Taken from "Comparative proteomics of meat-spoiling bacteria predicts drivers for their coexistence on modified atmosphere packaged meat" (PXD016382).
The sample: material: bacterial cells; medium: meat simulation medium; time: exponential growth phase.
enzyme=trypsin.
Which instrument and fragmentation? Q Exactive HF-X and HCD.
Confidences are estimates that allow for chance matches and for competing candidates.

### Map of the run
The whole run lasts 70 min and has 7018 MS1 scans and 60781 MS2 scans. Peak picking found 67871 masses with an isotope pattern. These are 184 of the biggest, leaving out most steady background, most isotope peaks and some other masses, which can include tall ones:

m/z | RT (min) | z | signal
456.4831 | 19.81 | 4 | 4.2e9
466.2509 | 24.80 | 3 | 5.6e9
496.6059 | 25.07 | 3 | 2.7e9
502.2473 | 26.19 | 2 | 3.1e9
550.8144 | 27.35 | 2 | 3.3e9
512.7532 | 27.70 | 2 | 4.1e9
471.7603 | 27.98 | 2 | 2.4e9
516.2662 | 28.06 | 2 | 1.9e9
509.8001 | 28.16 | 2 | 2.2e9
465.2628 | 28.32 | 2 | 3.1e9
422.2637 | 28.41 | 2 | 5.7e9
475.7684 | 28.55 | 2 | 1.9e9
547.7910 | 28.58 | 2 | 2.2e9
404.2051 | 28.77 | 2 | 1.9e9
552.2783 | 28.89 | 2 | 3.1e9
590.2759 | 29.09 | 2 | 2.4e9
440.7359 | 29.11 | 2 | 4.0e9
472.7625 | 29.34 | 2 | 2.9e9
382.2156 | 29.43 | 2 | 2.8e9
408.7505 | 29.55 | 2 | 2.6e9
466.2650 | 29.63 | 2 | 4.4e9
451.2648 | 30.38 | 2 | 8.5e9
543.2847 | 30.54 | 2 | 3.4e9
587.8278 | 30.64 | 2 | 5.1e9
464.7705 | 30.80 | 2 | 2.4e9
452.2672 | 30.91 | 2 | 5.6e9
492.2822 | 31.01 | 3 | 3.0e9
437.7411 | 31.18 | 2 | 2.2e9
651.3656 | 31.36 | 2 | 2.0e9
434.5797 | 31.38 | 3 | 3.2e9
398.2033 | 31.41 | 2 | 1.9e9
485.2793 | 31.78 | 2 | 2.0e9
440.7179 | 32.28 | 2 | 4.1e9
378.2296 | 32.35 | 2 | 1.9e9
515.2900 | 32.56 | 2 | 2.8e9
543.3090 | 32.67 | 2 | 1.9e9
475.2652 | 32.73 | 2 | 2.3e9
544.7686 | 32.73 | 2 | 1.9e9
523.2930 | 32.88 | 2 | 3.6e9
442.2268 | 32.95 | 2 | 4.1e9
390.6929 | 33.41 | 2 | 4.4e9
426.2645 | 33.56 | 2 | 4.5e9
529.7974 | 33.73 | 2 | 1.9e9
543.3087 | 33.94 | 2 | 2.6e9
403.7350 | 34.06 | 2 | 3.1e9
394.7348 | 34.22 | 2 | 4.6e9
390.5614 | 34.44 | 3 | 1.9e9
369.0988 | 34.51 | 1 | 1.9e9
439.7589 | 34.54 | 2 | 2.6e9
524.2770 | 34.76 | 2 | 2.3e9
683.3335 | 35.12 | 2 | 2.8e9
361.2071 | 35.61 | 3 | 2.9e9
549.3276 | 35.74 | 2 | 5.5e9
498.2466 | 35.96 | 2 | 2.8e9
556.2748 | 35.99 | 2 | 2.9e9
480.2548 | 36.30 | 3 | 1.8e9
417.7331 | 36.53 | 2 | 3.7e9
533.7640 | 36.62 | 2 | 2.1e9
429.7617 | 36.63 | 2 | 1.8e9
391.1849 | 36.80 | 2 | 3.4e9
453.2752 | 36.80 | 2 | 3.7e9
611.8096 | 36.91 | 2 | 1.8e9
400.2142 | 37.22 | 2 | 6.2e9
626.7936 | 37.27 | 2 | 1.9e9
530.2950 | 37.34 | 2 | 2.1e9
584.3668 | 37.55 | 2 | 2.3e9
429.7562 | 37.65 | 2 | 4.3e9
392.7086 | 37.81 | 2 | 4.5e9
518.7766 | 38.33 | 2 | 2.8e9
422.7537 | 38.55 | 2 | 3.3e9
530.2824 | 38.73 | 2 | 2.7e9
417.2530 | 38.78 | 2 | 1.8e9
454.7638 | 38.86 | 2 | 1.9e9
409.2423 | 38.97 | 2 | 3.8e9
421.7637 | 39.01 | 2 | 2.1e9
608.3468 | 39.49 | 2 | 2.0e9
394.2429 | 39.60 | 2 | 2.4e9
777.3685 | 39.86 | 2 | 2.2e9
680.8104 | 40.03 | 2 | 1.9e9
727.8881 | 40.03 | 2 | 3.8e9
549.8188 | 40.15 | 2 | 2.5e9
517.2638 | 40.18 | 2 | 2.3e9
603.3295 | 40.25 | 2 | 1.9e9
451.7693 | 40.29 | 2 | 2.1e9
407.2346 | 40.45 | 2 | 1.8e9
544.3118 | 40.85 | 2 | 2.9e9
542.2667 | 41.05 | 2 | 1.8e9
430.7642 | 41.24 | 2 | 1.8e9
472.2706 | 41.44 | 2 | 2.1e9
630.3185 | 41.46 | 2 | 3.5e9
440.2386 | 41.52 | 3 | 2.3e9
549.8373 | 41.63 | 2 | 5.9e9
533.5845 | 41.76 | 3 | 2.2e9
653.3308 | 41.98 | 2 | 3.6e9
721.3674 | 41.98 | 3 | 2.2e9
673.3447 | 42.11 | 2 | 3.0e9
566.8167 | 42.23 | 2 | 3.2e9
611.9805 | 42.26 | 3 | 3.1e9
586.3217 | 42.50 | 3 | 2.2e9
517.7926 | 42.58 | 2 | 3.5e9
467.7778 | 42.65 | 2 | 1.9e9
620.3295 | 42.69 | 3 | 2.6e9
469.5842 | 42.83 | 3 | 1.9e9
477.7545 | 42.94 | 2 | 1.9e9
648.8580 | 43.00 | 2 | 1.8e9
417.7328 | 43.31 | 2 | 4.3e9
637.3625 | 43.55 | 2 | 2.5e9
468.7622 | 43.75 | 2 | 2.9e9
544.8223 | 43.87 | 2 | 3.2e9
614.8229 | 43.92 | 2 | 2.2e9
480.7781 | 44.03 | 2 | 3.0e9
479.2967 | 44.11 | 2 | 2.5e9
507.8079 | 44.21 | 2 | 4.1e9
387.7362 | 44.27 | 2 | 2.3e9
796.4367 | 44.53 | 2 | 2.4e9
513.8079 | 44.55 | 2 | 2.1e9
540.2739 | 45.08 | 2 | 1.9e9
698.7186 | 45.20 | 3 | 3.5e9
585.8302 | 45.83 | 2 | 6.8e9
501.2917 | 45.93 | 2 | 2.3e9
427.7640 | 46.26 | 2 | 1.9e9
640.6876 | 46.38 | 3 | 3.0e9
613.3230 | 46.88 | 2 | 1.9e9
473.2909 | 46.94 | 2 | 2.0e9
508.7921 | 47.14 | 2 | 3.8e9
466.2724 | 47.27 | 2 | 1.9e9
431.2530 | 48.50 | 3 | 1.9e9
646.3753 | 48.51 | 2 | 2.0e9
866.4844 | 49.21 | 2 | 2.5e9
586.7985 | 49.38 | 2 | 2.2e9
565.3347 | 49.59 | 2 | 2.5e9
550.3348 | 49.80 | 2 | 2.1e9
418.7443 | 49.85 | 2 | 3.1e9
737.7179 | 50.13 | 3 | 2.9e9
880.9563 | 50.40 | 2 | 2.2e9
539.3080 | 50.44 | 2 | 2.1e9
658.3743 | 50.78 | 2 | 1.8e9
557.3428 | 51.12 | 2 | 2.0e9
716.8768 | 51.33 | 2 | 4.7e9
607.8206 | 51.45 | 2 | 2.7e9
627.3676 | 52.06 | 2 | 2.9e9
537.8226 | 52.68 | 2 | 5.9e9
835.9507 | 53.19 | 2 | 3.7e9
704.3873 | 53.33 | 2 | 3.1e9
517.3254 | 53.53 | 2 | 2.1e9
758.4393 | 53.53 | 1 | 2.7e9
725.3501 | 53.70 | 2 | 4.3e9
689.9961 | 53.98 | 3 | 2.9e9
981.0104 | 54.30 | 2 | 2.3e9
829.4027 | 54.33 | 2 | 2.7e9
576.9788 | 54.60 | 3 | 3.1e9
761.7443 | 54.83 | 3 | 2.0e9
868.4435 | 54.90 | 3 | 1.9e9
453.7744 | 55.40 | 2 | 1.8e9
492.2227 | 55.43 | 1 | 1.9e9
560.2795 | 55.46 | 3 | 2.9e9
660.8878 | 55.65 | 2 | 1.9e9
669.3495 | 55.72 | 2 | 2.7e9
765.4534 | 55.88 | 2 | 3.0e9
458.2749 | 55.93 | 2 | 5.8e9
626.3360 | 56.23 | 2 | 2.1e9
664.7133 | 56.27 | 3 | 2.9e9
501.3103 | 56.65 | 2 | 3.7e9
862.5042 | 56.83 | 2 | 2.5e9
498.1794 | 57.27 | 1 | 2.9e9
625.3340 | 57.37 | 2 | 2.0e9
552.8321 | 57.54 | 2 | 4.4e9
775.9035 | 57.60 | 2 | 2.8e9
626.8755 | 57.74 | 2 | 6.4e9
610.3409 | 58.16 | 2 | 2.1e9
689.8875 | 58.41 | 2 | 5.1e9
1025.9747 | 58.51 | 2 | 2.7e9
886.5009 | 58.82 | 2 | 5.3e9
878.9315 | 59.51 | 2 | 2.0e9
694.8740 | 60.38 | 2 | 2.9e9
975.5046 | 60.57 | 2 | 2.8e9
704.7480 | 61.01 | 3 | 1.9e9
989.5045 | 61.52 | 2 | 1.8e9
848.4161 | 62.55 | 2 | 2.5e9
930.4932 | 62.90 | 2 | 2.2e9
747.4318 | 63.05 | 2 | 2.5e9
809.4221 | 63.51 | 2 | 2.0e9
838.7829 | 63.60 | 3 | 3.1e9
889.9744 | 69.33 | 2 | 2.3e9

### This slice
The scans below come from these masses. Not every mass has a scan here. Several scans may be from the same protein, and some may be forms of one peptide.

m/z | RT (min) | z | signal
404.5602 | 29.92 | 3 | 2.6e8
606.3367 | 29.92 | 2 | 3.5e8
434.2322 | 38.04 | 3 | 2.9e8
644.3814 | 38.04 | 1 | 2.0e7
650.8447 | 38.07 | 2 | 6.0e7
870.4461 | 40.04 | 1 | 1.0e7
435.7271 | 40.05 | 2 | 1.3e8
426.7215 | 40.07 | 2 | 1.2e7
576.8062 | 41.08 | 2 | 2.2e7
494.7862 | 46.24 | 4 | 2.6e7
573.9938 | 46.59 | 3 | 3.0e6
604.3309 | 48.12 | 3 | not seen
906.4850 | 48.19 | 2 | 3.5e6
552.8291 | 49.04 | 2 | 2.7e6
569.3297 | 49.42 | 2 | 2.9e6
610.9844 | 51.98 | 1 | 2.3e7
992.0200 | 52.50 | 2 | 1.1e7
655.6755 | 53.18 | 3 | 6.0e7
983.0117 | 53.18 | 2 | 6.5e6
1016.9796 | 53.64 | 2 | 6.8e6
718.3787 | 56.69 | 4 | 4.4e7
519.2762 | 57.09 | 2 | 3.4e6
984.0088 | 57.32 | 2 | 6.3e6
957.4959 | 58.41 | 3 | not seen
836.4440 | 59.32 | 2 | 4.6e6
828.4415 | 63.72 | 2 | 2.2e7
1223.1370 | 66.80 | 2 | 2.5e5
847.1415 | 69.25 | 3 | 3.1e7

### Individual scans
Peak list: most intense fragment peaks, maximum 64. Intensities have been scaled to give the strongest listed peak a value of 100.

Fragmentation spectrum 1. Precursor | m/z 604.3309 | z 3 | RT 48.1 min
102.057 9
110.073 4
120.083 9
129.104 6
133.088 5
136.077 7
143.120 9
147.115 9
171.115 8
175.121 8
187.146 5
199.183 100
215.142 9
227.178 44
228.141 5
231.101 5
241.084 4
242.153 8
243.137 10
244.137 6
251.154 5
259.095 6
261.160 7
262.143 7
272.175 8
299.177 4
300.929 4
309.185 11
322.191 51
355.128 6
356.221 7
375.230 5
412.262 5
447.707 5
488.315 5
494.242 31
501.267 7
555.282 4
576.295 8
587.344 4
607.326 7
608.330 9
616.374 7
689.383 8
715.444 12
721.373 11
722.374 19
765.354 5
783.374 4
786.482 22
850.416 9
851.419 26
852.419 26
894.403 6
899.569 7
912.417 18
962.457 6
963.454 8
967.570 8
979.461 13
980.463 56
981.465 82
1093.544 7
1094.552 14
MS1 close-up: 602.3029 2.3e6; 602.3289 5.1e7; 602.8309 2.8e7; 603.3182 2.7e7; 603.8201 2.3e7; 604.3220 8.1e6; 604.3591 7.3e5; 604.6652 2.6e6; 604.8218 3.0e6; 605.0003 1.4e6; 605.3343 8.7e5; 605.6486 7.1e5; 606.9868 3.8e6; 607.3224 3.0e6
Annotation:
mz,ion
147.115,y1
262.143,y2
375.230,y3
488.315,y4
616.374,y5
715.444,y6
786.482,y7
899.569,y8
251.154,b2
783.374,b7
912.417,b8
129.104,y1-H2O
894.403,b8-H2O
447.707,b8-H2O++
102.057,E immonium
110.073,H immonium
What it could be:
1. LHSQTDTEIAVQLIDK, 0.90
Likely co-fragmented peptide: LLEENIGDFR/2 at m/z 603.32, with y1 175.121, b2 227.178, y2 322.191, b3 356.221, y4 494.242, y5 607.326, y6 721.373, y7 850.416, y8 979.461

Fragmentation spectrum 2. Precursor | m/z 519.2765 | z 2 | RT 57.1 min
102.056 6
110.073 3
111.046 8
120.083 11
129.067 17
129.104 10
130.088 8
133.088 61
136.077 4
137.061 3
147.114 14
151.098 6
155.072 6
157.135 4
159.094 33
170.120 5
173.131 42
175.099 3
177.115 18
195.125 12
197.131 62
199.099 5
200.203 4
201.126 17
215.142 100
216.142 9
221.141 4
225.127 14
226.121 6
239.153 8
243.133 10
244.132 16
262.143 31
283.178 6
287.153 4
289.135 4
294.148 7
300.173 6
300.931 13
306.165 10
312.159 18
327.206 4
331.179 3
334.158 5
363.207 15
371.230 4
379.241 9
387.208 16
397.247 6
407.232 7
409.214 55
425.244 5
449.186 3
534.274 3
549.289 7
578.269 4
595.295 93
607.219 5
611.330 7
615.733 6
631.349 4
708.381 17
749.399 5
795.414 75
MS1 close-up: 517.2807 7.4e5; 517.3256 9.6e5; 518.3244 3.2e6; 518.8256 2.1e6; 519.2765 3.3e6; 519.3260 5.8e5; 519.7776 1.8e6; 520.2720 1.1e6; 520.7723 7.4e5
Annotation:
mz,ion
147.114,y1
262.143,y2
409.214,y3
595.295,y4
708.381,y5
795.414,y6
129.104,y1-H2O
130.088,y1-NH3
244.132,y2-H2O
578.269,y4-NH3
225.127,b2-H2O
312.159,b3-H2O
425.244,b4-H2O
611.330,b5-H2O
102.056,a1
215.142,a2
173.131,int IS-CO
201.126,int IS
300.173,int LW
306.165,int WF-CO
334.158,int WF
387.208,int SLW
449.186,int WFS[+27.9949]
534.274,int SLWF
120.083,F immonium
159.094,W immonium
What it could be:
1. EISLWFS[+27.9949]K, 0.90

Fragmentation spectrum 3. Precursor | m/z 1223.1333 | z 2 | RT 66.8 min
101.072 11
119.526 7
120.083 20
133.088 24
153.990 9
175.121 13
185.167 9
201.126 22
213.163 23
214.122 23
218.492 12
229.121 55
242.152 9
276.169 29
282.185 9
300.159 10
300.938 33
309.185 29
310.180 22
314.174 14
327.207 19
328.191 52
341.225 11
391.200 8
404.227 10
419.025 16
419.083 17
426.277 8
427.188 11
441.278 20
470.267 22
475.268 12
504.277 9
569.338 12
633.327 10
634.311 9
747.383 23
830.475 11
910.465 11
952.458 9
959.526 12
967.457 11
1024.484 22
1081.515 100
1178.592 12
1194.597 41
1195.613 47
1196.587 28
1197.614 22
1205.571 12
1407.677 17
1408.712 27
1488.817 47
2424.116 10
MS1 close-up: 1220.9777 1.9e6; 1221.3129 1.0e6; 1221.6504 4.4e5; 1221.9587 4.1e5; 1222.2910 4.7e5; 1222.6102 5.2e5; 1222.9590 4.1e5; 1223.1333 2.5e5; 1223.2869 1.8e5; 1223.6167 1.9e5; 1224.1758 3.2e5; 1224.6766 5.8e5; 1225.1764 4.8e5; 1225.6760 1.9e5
Annotation: no assignments
What it could be: no reliable match

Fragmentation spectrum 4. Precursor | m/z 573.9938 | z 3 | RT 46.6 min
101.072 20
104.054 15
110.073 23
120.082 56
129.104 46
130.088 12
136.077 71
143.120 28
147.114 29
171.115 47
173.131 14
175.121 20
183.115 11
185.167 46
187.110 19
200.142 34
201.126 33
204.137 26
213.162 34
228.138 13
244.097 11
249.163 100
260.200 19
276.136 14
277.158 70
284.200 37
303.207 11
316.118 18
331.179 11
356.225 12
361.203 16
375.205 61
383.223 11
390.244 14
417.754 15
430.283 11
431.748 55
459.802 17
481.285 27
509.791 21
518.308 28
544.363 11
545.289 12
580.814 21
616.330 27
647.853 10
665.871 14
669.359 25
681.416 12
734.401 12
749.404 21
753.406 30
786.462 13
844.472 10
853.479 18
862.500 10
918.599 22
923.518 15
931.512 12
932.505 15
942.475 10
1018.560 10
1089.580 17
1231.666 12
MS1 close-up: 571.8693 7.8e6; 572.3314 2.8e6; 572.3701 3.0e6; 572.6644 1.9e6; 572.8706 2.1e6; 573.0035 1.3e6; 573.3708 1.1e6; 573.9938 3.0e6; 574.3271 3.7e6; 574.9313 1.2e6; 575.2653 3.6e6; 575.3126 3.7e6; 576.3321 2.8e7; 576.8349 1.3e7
Annotation:
mz,ion
147.114,y1
204.137,y2
303.207,y3
681.416,y7
844.472,y8
931.512,y9
1089.580,y11
545.289,y11++
580.814,y12++
1231.666,y13
616.330,y13++
665.871,y14++
277.158,b2
390.244,b3
129.104,y1-H2O
130.088,y1-NH3
187.110,y2-NH3
249.163,a2
110.073,H immonium
136.077,Y immonium
What it could be:
1. LYIVAAGTSYHAGLVGK, 0.99
Likely co-fragmented peptide: VALVTGAGQGIGEAIAHR/3 at m/z 574.00, with b2 171.115, y1 175.121, b3 284.200, y3 383.223, y7 753.406, y9 923.518

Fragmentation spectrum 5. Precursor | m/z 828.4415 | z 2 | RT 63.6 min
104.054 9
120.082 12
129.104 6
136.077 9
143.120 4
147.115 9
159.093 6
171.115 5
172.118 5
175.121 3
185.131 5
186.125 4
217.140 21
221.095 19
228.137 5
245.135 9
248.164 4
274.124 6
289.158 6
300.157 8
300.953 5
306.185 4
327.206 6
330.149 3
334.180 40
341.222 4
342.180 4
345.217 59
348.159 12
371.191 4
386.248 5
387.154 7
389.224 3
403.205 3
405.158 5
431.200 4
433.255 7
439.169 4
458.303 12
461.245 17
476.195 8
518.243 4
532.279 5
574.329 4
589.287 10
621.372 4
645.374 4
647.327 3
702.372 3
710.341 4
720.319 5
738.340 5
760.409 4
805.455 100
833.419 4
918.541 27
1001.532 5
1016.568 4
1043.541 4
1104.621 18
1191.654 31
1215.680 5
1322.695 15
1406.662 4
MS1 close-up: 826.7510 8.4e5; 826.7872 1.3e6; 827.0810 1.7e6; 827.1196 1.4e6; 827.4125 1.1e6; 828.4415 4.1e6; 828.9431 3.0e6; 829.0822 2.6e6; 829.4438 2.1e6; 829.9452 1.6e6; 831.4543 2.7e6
Annotation:
mz,ion
147.115,y1
248.164,y2
345.217,y3
458.303,y4
621.372,y5
805.455,y7
918.541,y8
1104.621,y9
1191.654,y10
1322.695,y11
221.095,b2
334.180,b3
738.340,b6
129.104,y1-H2O
327.206,y3-H2O
720.319,b6-H2O
833.419,b7-H2O
306.185,a3
710.341,a6
143.120,int GI-CO
171.115,int GI
217.140,int IM-CO
245.135,int IM
274.124,int SW
330.149,int PSY-H2O
348.159,int PSY
461.245,int IPSY
104.054,M immonium
136.077,Y immonium
159.093,W immonium
What it could be:
1. YGIMSWIPSYLPTK, 0.99

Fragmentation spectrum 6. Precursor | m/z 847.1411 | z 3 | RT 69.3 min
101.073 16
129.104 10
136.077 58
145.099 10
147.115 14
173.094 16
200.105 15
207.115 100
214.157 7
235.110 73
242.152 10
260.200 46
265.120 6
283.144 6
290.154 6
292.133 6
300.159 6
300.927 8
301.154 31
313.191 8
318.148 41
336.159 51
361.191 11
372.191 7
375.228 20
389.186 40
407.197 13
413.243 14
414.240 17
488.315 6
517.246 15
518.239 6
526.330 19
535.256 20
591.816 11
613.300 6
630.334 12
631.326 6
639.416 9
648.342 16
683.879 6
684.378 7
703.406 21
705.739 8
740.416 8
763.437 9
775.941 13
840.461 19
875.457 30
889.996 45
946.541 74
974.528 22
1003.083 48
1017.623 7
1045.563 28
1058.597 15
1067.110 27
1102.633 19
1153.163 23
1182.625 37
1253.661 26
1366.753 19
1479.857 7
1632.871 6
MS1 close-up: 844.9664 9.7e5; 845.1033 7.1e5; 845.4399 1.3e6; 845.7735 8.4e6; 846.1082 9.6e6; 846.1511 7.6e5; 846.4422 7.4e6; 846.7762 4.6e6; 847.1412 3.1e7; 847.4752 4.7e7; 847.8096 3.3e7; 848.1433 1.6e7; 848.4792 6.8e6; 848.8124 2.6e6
Annotation:
mz,ion
147.115,y1
260.200,y2
375.228,y3
488.315,y4
703.406,y6
875.457,y8
974.528,y9
1045.563,y10
1182.625,y11
591.816,y11++
1253.661,y12
1366.753,y13
683.879,y13++
740.416,y14++
775.941,y15++
840.461,y16++
889.996,y17++
946.541,y18++
1003.083,y19++
1067.110,y20++
1102.633,y21++
1153.163,y22++
235.110,b2
336.159,b3
407.197,b4
535.256,b5
648.342,b6
129.104,y1-H2O
1058.597,y20-NH3++
318.148,b3-H2O
389.186,b4-H2O
517.246,b5-H2O
630.334,b6-H2O
207.115,a2
145.099,int TA-CO
173.094,int TA
200.105,int AQ
214.157,int QI-CO
242.152,int QI
265.120,int YT
283.144,int TAQ-H2O
300.159,int VEA
301.154,int TAQ
313.191,int AQI
413.243,int IVEA
414.240,int TAQI
101.073,Q immonium
136.077,Y immonium
684.378,y13++ isotope
What it could be:
1. AYTAQIIVEAILAHAVGDSQIDLK, 0.99

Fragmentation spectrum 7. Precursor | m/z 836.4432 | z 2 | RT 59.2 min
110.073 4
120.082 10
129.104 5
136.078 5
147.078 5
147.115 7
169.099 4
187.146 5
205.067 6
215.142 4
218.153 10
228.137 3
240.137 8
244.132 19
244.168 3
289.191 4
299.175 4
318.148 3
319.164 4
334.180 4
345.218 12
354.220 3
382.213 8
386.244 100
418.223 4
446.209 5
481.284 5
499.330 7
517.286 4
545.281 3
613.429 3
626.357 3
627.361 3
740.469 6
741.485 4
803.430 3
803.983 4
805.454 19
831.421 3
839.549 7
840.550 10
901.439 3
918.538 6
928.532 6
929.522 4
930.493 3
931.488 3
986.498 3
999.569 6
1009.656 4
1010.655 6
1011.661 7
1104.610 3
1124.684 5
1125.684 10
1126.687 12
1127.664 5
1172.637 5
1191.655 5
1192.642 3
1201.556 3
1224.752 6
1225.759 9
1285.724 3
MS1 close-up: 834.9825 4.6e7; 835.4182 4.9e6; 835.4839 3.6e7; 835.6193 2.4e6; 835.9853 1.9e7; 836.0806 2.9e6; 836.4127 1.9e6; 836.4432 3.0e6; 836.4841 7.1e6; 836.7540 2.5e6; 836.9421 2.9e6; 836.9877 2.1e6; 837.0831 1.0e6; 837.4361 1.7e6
Against scan 5, this peptide measures about 16.00 Da heavier. Shared peaks include that scan's b3, y1, y3, y7, y8 and y10.
Annotation:
mz,ion
147.115,y1
345.218,y3
805.454,y7
918.538,y8
1191.655,y10
334.180,b3
129.104,y1-H2O
136.078,Y immonium
What it could be:
1. YGIM[+15.9949]SWIPSYLPTK, 0.90
Likely co-fragmented peptide: AGLGM[+15.9949]VDGIVQLIPAAK/2 at m/z 834.98, with y2 218.153, y3 289.191, b4 299.175, y4 386.244, b5 446.209, y5 499.330, b6 545.281, y8 839.549, y10 1009.656, y11 1124.684

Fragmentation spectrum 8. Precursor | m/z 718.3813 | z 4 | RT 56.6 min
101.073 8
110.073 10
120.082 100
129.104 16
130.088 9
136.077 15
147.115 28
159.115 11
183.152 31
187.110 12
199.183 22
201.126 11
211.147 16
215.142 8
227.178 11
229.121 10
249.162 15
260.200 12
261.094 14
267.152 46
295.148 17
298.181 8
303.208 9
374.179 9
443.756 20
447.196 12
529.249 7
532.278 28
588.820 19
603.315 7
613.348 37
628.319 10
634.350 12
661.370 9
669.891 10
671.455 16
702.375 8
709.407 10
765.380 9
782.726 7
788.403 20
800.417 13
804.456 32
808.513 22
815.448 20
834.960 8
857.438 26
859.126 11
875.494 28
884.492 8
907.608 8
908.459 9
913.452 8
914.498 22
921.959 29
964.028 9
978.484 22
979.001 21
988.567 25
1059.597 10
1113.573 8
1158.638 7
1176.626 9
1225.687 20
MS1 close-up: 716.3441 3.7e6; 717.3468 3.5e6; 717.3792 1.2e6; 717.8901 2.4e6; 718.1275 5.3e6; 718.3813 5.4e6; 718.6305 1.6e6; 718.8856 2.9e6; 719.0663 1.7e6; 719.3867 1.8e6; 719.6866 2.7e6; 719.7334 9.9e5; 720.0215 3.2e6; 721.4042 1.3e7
Annotation:
mz,ion
147.115,y1
303.208,y3
661.370,y11++
800.417,y13++
857.438,y14++
921.959,y15++
1113.573,y19++
788.403,y20+++
859.126,y22+++
295.148,b2
914.498,b8
908.459,b23+++
129.104,y1-H2O
130.088,y1-NH3
913.452,y15-NH3++
267.152,a2
101.073,Q immonium
110.073,H immonium
120.082,F immonium
136.077,Y immonium
What it could be:
1. FFLVHNGVIENYDELRDTYLQGVK via the M+1 peak, 0.90

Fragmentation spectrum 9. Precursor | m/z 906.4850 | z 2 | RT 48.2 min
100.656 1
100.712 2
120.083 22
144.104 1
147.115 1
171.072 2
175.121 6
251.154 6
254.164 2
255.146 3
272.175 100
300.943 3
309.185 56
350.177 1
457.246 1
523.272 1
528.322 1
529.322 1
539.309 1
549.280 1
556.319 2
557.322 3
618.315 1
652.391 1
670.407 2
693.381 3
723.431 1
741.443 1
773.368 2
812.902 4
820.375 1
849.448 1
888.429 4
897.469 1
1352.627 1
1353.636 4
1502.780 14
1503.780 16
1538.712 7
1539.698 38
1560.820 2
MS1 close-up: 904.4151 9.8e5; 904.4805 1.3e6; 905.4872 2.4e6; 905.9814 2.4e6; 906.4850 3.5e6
Annotation: no assignments
What it could be: unidentified

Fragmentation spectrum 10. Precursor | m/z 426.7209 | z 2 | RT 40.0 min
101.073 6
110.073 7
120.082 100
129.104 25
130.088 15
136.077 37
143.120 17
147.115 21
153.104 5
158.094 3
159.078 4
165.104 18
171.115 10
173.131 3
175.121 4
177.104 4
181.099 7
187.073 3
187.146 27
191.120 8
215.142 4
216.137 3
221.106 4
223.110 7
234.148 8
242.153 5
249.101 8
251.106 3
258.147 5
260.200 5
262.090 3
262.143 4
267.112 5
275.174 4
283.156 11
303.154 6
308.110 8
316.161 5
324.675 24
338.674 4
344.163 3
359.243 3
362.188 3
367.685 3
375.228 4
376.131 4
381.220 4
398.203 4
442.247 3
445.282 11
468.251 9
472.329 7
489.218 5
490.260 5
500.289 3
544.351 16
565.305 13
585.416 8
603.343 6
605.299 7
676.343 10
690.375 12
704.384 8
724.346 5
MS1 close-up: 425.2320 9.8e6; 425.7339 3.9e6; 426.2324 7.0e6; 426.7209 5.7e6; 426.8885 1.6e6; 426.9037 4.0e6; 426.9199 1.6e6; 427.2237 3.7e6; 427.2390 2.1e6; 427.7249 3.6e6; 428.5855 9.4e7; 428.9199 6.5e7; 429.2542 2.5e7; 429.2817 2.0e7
Annotation:
mz,ion
147.115,y1
234.148,y2
381.220,y3
468.251,y4
565.305,y5
283.156,y5++
324.675,y6++
129.104,y1-H2O
130.088,y1-NH3
216.137,y2-H2O
316.161,y6-NH3++
177.104,a2
120.082,F immonium
What it could be:
1. GFT[-18.0106]PSFSK, 0.90

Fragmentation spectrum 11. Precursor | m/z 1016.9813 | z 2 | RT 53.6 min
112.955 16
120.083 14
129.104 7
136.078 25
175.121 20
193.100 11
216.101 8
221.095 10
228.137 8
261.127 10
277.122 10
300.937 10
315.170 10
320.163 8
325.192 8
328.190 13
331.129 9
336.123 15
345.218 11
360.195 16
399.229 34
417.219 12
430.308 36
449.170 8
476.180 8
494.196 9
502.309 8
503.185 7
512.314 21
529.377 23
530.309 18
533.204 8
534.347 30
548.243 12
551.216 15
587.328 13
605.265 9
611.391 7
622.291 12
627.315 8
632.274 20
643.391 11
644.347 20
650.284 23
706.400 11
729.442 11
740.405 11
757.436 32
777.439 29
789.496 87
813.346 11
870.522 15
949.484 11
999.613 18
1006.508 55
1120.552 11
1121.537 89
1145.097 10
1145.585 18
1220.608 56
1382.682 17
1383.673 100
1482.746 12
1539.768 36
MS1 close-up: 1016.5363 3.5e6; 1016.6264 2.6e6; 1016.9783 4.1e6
Annotation:
mz,ion
175.121,y1
534.347,y4
706.400,y6
777.439,y7
949.484,y9
1006.508,y10
1121.537,y11
1220.608,y12
1383.673,y13
1482.746,y14
1539.768,y15
221.095,b2
336.123,b3
494.196,b5
551.216,b6
650.284,b7
813.346,b8
476.180,b5-H2O
533.204,b6-H2O
632.274,b7-H2O
193.100,a2
622.291,a7
216.101,int SAG
228.137,int AGV
315.170,int SAGV
320.163,int GVY
331.129,int DSAG
120.083,F immonium
136.078,Y immonium
What it could be:
1. GYDSAGVYVN[+0.9840]GGDAGDFLVR, 0.99

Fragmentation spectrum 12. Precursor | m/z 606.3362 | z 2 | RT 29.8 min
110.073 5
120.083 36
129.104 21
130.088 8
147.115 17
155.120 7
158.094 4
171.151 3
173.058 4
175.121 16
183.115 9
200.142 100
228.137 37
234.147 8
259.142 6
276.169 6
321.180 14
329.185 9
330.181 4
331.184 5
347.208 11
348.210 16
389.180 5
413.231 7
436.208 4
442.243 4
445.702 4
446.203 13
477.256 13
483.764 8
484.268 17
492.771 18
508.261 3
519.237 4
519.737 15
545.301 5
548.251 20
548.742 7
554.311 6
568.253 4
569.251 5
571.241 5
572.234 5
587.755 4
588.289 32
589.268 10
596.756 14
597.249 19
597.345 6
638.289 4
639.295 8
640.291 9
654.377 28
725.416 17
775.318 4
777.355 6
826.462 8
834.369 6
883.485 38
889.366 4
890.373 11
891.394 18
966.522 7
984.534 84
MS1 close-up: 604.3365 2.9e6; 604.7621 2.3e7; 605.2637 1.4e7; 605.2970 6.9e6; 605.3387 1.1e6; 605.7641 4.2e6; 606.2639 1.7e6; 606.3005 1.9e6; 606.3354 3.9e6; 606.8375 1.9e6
Annotation:
mz,ion
175.121,y1
276.169,y2
413.231,y3
484.268,y4
654.377,y6
725.416,y7
826.462,y8
883.485,y9
442.243,y9++
984.534,y10
492.771,y10++
228.137,b2
329.185,b3
158.094,y1-NH3
259.142,y2-NH3
966.522,y10-H2O
483.764,y10-H2O++
200.142,a2
110.073,H immonium
What it could be:
1. NITGTAGIAHTR, 0.99

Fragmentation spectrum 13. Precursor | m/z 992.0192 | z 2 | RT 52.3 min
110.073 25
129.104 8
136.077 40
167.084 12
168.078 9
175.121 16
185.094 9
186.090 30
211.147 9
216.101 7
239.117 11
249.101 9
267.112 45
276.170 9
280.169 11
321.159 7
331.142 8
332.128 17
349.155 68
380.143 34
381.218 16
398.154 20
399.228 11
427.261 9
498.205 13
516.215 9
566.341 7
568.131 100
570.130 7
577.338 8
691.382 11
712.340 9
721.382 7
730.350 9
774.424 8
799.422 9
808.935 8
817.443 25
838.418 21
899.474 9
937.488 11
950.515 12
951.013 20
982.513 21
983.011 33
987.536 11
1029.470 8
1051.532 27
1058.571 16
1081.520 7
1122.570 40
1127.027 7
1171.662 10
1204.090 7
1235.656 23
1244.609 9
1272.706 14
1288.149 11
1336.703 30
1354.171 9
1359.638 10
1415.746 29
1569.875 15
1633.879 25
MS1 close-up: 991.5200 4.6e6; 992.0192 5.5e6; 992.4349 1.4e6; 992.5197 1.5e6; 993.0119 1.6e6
Annotation:
mz,ion
175.121,y1
276.170,y2
577.338,y5
691.382,y6
838.418,y7
937.488,y8
1051.532,y9
1122.570,y10
1235.656,y11
1336.703,y12
1633.879,y15
817.443,y15++
186.090,b2
349.155,b3
774.424,y7-CH4SO
987.536,y9-CH4SO
1058.571,y10-CH4SO
1171.662,y11-CH4SO
1272.706,y12-CH4SO
1569.875,y15-CH4SO
808.935,y15-NH3++
168.078,b2-H2O
331.142,b3-H2O
332.128,b3-NH3
516.215,b5-NH3
730.350,b7-NH3
321.159,a3
982.513,precursor-H2O++
983.011,precursor-NH3++
167.084,int PS-H2O
185.094,int PS
399.228,int PSLT
136.077,Y immonium
What it could be:
1. QGYPSLTLANVM[+15.9949]NSTLTR via the M+1 peak, 0.99

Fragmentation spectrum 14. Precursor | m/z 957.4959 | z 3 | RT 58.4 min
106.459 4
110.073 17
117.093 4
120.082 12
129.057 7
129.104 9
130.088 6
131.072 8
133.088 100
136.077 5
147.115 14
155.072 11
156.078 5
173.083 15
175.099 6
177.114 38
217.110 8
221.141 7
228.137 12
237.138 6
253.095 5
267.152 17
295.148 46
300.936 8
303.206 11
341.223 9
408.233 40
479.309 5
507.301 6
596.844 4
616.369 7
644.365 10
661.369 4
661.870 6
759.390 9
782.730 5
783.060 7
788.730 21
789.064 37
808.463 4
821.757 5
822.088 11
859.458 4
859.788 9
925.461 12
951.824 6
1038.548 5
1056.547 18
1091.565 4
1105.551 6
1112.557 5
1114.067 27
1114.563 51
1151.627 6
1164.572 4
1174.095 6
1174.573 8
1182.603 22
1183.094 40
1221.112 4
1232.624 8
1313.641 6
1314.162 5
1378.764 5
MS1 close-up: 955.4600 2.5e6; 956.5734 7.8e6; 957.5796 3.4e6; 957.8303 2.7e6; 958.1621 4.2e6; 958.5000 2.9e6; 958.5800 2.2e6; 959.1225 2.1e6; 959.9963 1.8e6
Annotation:
mz,ion
147.115,y1
303.206,y3
808.463,y7
596.844,y10++
661.369,y11++
1056.547,y18++
1114.067,y19++
1182.603,y20++
821.757,y21+++
295.148,b2
408.233,b3
507.301,b4
644.365,b5
759.390,b6
129.104,y1-H2O
130.088,y1-NH3
1105.551,y19-NH3++
267.152,a2
479.309,a4
616.369,a5
951.824,precursor-NH3+++
110.073,H immonium
120.082,F immonium
136.077,Y immonium
661.870,y11++ isotope
822.088,y21+++ isotope
1114.563,y19++ isotope
What it could be:
1. FFLVHN[+0.9840]GVIENYDELRDTYLQGVK, 0.90

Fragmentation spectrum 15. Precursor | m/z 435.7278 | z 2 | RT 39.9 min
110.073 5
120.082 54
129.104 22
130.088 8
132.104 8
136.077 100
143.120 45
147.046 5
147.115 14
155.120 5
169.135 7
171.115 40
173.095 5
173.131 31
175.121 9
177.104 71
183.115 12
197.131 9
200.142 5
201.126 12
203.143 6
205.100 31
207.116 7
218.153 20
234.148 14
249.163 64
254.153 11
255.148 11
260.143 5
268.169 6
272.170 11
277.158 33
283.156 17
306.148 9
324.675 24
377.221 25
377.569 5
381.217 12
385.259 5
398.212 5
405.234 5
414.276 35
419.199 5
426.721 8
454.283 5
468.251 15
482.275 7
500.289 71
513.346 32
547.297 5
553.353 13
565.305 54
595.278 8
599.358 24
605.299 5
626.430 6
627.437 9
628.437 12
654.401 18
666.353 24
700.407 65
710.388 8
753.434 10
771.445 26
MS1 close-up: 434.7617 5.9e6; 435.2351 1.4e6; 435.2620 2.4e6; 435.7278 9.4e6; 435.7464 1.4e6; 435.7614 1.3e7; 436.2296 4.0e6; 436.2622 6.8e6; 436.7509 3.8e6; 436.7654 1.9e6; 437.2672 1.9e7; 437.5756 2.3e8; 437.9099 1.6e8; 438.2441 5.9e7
Compared with scan 10, the neutral mass is about 18.01 Da heavier. Shared peaks include that scan's y1, y2, y3, y4, y5 and y5++.
Annotation:
mz,ion
147.115,y1
234.148,y2
381.217,y3
468.251,y4
565.305,y5
283.156,y5++
666.353,y6
205.100,b2
306.148,b3
129.104,y1-H2O
130.088,y1-NH3
547.297,y5-H2O
324.675,y6-H2O++
398.212,y7-H2O++
177.104,a2
426.721,precursor-H2O++
419.199,int PSFS
120.082,F immonium
What it could be:
1. GFTPSFSK, 0.99

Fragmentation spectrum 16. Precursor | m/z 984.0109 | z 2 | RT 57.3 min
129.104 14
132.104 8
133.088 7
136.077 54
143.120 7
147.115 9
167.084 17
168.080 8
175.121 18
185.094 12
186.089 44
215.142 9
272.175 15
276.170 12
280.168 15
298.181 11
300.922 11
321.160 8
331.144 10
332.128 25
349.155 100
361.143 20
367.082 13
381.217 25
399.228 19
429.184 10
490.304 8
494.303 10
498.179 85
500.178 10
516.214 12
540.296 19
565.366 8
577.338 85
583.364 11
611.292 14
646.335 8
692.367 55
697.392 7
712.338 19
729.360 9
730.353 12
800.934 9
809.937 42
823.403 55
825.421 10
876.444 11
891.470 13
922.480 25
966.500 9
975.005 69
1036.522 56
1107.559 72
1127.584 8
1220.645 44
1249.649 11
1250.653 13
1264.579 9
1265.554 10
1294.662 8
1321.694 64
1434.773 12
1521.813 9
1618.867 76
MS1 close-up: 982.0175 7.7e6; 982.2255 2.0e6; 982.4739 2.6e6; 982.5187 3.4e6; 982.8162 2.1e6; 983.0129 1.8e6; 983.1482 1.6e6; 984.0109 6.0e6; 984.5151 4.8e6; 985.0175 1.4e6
Annotation:
mz,ion
175.121,y1
276.170,y2
490.304,y4
577.338,y5
692.367,y6
823.403,y7
922.480,y8
1036.522,y9
1107.559,y10
1220.645,y11
1321.694,y12
1434.773,y13
1521.813,y14
1618.867,y15
809.937,y15++
891.470,y16++
186.089,b2
349.155,b3
800.934,y15-H2O++
168.080,b2-H2O
331.144,b3-H2O
332.128,b3-NH3
429.184,b4-NH3
516.214,b5-NH3
729.360,b7-H2O
730.353,b7-NH3
1127.584,b11-NH3
321.160,a3
975.005,precursor-H2O++
167.084,int PS-H2O
185.094,int PS
215.142,int LT
280.168,int PSL-H2O
298.181,int PSL
399.228,int PSLT
136.077,Y immonium
What it could be:
1. QGYPSLTLANVMN[+0.9840]STLTR, 0.99

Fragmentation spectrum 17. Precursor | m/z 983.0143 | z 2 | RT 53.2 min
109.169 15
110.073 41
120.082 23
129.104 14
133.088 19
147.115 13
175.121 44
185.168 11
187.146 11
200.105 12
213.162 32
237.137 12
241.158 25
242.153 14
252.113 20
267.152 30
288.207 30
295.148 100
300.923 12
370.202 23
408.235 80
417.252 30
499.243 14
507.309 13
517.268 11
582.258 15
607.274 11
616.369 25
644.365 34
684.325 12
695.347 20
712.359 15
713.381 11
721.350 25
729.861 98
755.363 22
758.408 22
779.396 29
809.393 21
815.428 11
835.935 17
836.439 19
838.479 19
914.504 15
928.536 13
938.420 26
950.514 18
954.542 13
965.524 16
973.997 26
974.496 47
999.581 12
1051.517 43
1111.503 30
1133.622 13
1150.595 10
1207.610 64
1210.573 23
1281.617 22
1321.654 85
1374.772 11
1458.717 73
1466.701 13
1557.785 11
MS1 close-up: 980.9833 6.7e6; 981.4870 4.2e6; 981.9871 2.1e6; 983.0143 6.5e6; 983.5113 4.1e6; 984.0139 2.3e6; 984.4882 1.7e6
Relative to scan 14, the neutral mass is about 905.45 Da lighter. The peaks in common include that scan's b2, b3, b4 and b5. Moved by the same mass, divided by the ion's charge: scan 14's y20++ to 729.861 (y12++ here).
Annotation:
mz,ion
175.121,y1
288.207,y2
417.252,y3
695.347,y5
809.393,y6
1051.517,y8
1150.595,y9
1207.610,y10
1321.654,y11
1458.717,y12
729.861,y12++
1557.785,y13
779.396,y13++
835.935,y14++
295.148,b2
408.235,b3
507.309,b4
644.365,b5
758.408,b6
815.428,b7
914.504,b8
721.350,y12-NH3++
267.152,a2
616.369,a5
973.997,precursor-H2O++
974.496,precursor-NH3++
185.168,int LV-CO
213.162,int LV
237.137,int VH
252.113,int HN
110.073,H immonium
120.082,F immonium
836.439,y14++ isotope
What it could be:
1. FFLVHNGVIENYDELR, 0.99

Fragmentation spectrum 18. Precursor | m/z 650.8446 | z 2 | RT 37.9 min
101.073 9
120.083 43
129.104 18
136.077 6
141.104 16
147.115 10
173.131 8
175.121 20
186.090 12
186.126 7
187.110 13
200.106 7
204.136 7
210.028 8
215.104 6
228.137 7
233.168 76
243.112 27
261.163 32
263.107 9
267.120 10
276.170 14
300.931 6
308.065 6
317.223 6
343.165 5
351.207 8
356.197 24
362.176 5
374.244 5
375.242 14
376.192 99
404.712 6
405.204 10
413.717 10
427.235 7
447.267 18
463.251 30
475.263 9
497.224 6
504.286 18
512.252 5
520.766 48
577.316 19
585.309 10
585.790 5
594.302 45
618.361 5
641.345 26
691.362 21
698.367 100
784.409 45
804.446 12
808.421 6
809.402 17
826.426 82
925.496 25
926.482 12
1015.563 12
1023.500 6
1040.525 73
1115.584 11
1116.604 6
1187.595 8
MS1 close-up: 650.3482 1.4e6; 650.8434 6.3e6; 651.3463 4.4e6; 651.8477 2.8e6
Annotation:
mz,ion
175.121,y1
276.170,y2
375.242,y3
504.286,y4
641.345,y5
698.367,y6
826.426,y7
413.717,y7++
925.496,y8
463.251,y8++
1040.525,y9
520.766,y9++
1187.595,y10
594.302,y10++
261.163,b2
376.192,b3
475.263,b4
808.421,y7-H2O
809.402,y7-NH3
404.712,y7-H2O++
405.204,y7-NH3++
1023.500,y9-NH3
512.252,y9-NH3++
585.790,y10-NH3++
585.309,b5-H2O
233.168,a2
447.267,a4
186.090,int QG
187.110,int DV-CO
215.104,int DV
228.137,int VQ
263.107,int FD
343.165,int DVQ
362.176,int FDV
101.073,Q immonium
120.083,F immonium
What it could be:
1. LFDVQGHEVTR, 0.99

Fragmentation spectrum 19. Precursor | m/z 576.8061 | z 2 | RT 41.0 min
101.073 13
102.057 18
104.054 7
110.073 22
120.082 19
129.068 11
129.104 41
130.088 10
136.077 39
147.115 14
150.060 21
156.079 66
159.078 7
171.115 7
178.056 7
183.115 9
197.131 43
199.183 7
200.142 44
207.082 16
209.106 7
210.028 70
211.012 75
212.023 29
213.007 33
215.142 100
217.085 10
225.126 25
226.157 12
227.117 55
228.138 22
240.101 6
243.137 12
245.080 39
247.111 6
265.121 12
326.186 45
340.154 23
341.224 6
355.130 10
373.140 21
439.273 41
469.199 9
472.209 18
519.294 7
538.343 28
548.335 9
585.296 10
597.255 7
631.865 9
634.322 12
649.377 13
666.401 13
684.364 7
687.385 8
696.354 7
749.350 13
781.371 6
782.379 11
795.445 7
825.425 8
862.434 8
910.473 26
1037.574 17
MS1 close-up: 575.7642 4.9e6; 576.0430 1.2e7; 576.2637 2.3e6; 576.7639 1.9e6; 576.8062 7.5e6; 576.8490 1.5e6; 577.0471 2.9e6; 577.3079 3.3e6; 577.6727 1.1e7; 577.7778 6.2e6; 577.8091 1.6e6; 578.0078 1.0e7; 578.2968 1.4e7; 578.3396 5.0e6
Annotation:
mz,ion
156.079,y1
227.117,y2
326.186,y3
439.273,y4
538.343,y5
666.401,y6
795.445,y7
910.473,y8
243.137,b2
209.106,y2-H2O
649.377,y6-NH3
225.126,b2-H2O
340.154,b3-H2O
469.199,b4-H2O
597.255,b5-H2O
102.057,a1
215.142,a2
341.224,int QVI
355.130,int DEQ-H2O
373.140,int DEQ
472.209,int DEQV
101.073,Q immonium
110.073,H immonium
What it could be:
1. EIDEQVIVAH, 0.99

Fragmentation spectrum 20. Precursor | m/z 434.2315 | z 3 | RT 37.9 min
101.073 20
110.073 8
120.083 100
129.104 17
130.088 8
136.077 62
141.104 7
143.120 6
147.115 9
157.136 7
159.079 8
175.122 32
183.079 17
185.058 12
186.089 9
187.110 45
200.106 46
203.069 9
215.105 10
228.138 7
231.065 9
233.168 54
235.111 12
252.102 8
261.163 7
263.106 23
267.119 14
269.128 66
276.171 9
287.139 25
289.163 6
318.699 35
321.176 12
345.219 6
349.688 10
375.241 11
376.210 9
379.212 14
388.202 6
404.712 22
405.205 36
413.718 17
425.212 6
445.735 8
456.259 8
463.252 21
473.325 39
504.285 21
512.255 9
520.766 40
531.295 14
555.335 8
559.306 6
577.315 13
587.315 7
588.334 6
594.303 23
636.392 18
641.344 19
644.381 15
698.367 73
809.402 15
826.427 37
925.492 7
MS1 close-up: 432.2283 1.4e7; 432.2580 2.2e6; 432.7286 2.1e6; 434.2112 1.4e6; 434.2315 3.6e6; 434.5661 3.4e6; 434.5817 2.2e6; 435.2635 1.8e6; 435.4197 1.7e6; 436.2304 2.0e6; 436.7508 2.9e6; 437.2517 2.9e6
The same neutral mass as scan 18, at another charge and at about the same time. Recurring here: scan 18's y5, y6, y7, y7++, y8, y8++, y9++ and y10++.
Annotation:
mz,ion
175.122,y1
276.171,y2
375.241,y3
504.285,y4
641.344,y5
321.176,y5++
698.367,y6
349.688,y6++
826.427,y7
413.718,y7++
925.492,y8
463.252,y8++
520.766,y9++
594.303,y10++
261.163,b2
809.402,y7-NH3
404.712,y7-H2O++
405.205,y7-NH3++
512.255,y9-NH3++
233.168,a2
186.089,int QG
187.110,int DV-CO
215.105,int DV
228.138,int VQ
235.111,int FD-CO
263.106,int FD
101.073,Q immonium
110.073,H immonium
120.083,F immonium
What it could be:
1. LFDVQGHEVTR, 0.99

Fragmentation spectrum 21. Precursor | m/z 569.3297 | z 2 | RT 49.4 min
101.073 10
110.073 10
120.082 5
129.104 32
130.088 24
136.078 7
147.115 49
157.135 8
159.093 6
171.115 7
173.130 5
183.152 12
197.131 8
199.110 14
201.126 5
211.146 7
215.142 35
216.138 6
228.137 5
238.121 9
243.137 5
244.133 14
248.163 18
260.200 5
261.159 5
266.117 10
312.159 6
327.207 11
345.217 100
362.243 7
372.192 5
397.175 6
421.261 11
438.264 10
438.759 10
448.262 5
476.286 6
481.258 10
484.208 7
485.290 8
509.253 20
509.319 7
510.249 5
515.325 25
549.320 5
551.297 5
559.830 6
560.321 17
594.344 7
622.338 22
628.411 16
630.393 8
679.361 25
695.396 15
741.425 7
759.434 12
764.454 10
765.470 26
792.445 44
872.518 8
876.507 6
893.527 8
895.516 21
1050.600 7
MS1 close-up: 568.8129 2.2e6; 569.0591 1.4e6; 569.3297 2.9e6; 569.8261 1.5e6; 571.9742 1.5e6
Against scan 2, this peptide measures about 100.11 Da heavier. Recurring here: scan 2's y1. Shifted by that mass: scan 2's y2 to 362.243 (y3 here), y3 to 509.319 (y4 here), y4 to 695.396 (y5 here), y6 to 895.516 (y7 here).
Annotation:
mz,ion
147.115,y1
362.243,y3
509.319,y4
695.396,y5
895.516,y7
448.262,y7++
243.137,b2
129.104,y1-H2O
130.088,y1-NH3
345.217,y3-NH3
312.159,b3-H2O
215.142,a2
560.321,precursor-H2O++
120.082,F immonium
159.093,W immonium
What it could be:
1. EISLWFSKK, 0.90

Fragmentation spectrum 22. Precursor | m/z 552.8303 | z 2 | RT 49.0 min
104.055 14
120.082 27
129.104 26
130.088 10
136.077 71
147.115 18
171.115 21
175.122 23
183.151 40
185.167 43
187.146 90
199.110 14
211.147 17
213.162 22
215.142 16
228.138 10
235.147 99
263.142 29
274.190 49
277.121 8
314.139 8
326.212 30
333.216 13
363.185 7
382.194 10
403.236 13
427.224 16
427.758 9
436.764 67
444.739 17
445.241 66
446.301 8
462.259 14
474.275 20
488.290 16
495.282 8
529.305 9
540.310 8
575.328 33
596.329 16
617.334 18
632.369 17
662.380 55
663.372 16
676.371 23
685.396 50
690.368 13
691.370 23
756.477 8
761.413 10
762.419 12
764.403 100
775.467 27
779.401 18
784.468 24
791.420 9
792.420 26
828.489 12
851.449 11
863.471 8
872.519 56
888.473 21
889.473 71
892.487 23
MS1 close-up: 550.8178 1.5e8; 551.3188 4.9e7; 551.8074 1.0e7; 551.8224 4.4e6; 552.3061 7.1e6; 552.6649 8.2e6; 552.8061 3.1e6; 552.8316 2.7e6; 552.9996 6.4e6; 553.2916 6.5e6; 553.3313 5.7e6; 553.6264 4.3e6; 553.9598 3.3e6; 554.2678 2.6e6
Annotation:
mz,ion
147.115,y1
462.259,y4
632.369,y6
779.401,y7
892.487,y8
213.162,b2
756.477,b7
129.104,y1-H2O
130.088,y1-NH3
445.241,y4-NH3
828.489,y8-CH4SO
185.167,a2
104.055,M immonium
What it could be:
1. VIIM[+15.9949]GILSDK, 0.90

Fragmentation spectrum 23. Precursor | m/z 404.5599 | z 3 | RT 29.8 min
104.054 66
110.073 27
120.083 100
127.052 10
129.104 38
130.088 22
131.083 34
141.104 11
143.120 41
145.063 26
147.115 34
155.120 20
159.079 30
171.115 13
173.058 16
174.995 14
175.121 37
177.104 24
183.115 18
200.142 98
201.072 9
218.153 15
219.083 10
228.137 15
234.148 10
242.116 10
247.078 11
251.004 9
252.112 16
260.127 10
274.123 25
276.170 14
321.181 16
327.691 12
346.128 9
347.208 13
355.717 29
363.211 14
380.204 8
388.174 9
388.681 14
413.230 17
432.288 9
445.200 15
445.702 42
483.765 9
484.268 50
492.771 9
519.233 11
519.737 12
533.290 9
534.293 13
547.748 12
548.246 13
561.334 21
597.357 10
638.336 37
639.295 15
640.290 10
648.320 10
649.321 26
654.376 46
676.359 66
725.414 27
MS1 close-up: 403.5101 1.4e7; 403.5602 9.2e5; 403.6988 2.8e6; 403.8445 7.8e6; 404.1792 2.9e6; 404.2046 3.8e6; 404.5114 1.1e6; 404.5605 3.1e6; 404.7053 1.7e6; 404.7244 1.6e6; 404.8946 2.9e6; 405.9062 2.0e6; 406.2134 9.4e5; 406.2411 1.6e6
The same neutral mass as scan 12, at another charge and at about the same time. Recurring here: that scan's b2, y1, y2, y3, y4, y6, y7 and y10++.
Annotation:
mz,ion
175.121,y1
276.170,y2
413.230,y3
484.268,y4
597.357,y5
654.376,y6
327.691,y6++
725.414,y7
363.211,y7++
492.771,y10++
228.137,b2
483.765,y10-H2O++
200.142,a2
242.116,int TGT-H2O
260.127,int TGT
110.073,H immonium
What it could be:
1. NITGTAGIAHTR, 0.99

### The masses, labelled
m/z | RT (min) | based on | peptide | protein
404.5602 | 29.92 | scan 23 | NITGTAGIAHTR | glmS
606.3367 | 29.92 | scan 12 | NITGTAGIAHTR | glmS
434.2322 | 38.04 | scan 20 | LFDVQGHEVTR | glmS
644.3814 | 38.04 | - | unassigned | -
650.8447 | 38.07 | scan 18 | LFDVQGHEVTR | glmS
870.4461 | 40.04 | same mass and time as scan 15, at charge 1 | GFTPSFSK | MFS transporter (A0ABS7V2V4)
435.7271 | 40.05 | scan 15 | GFTPSFSK | MFS transporter (A0ABS7V2V4)
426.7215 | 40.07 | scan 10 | GFT[-18.0106]PSFSK | MFS transporter (A0ABS7V2V4)
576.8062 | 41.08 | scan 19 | EIDEQVIVAH | glmS
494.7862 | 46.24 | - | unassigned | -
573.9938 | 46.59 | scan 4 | LYIVAAGTSYHAGLVGK | glmS
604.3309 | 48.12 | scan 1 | LHSQTDTEIAVQLIDK | glmS
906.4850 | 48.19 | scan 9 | unassigned | -
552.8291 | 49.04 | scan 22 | VIIM[+15.9949]GILSDK | MFS transporter (A0ABS7V2V4)
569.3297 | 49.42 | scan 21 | EISLWFSKK | MFS transporter (A0ABS7V2V4)
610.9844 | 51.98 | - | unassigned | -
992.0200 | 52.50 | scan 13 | QGYPSLTLANVM[+15.9949]NSTLTR via the M+1 peak | glmS
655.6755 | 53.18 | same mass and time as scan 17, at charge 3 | FFLVHNGVIENYDELR | glmS
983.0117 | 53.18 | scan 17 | FFLVHNGVIENYDELR | glmS
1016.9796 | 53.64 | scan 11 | GYDSAGVYVN[+0.9840]GGDAGDFLVR | glmS
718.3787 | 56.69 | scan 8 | FFLVHNGVIENYDELRDTYLQGVK via the M+1 peak | glmS
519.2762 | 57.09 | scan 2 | EISLWFS[+27.9949]K | MFS transporter (A0ABS7V2V4)
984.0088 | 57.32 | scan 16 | QGYPSLTLANVMN[+0.9840]STLTR | glmS
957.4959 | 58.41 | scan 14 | FFLVHN[+0.9840]GVIENYDELRDTYLQGVK | glmS
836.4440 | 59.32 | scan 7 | YGIM[+15.9949]SWIPSYLPTK | MFS transporter (A0ABS7V2V4)
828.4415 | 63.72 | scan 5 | YGIMSWIPSYLPTK | MFS transporter (A0ABS7V2V4)
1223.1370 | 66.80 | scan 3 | unassigned | -
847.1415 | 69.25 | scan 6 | AYTAQIIVEAILAHAVGDSQIDLK | glmS

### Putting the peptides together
- Scans 1, 4, 6, 8, 11, 12, 13, 14, 16, 17, 18, 19, 20 and 23: 10 peptides of Glutamine--fructose-6-phosphate aminotransferase [isomerizing] (glmS, A0AB35G0H0). These scans cover residues 28-47, 63-74, 96-135, 226-236, 260-269, 299-315, 369-386 and 407-430 of its 601 residues.
- Scans 2, 5, 7, 10, 15, 21 and 22: 5 peptides of MFS transporter (KIJ07_04690, A0ABS7V2V4). These scans cover residues 142-150, 273-294 and 308-317 of its 453 residues.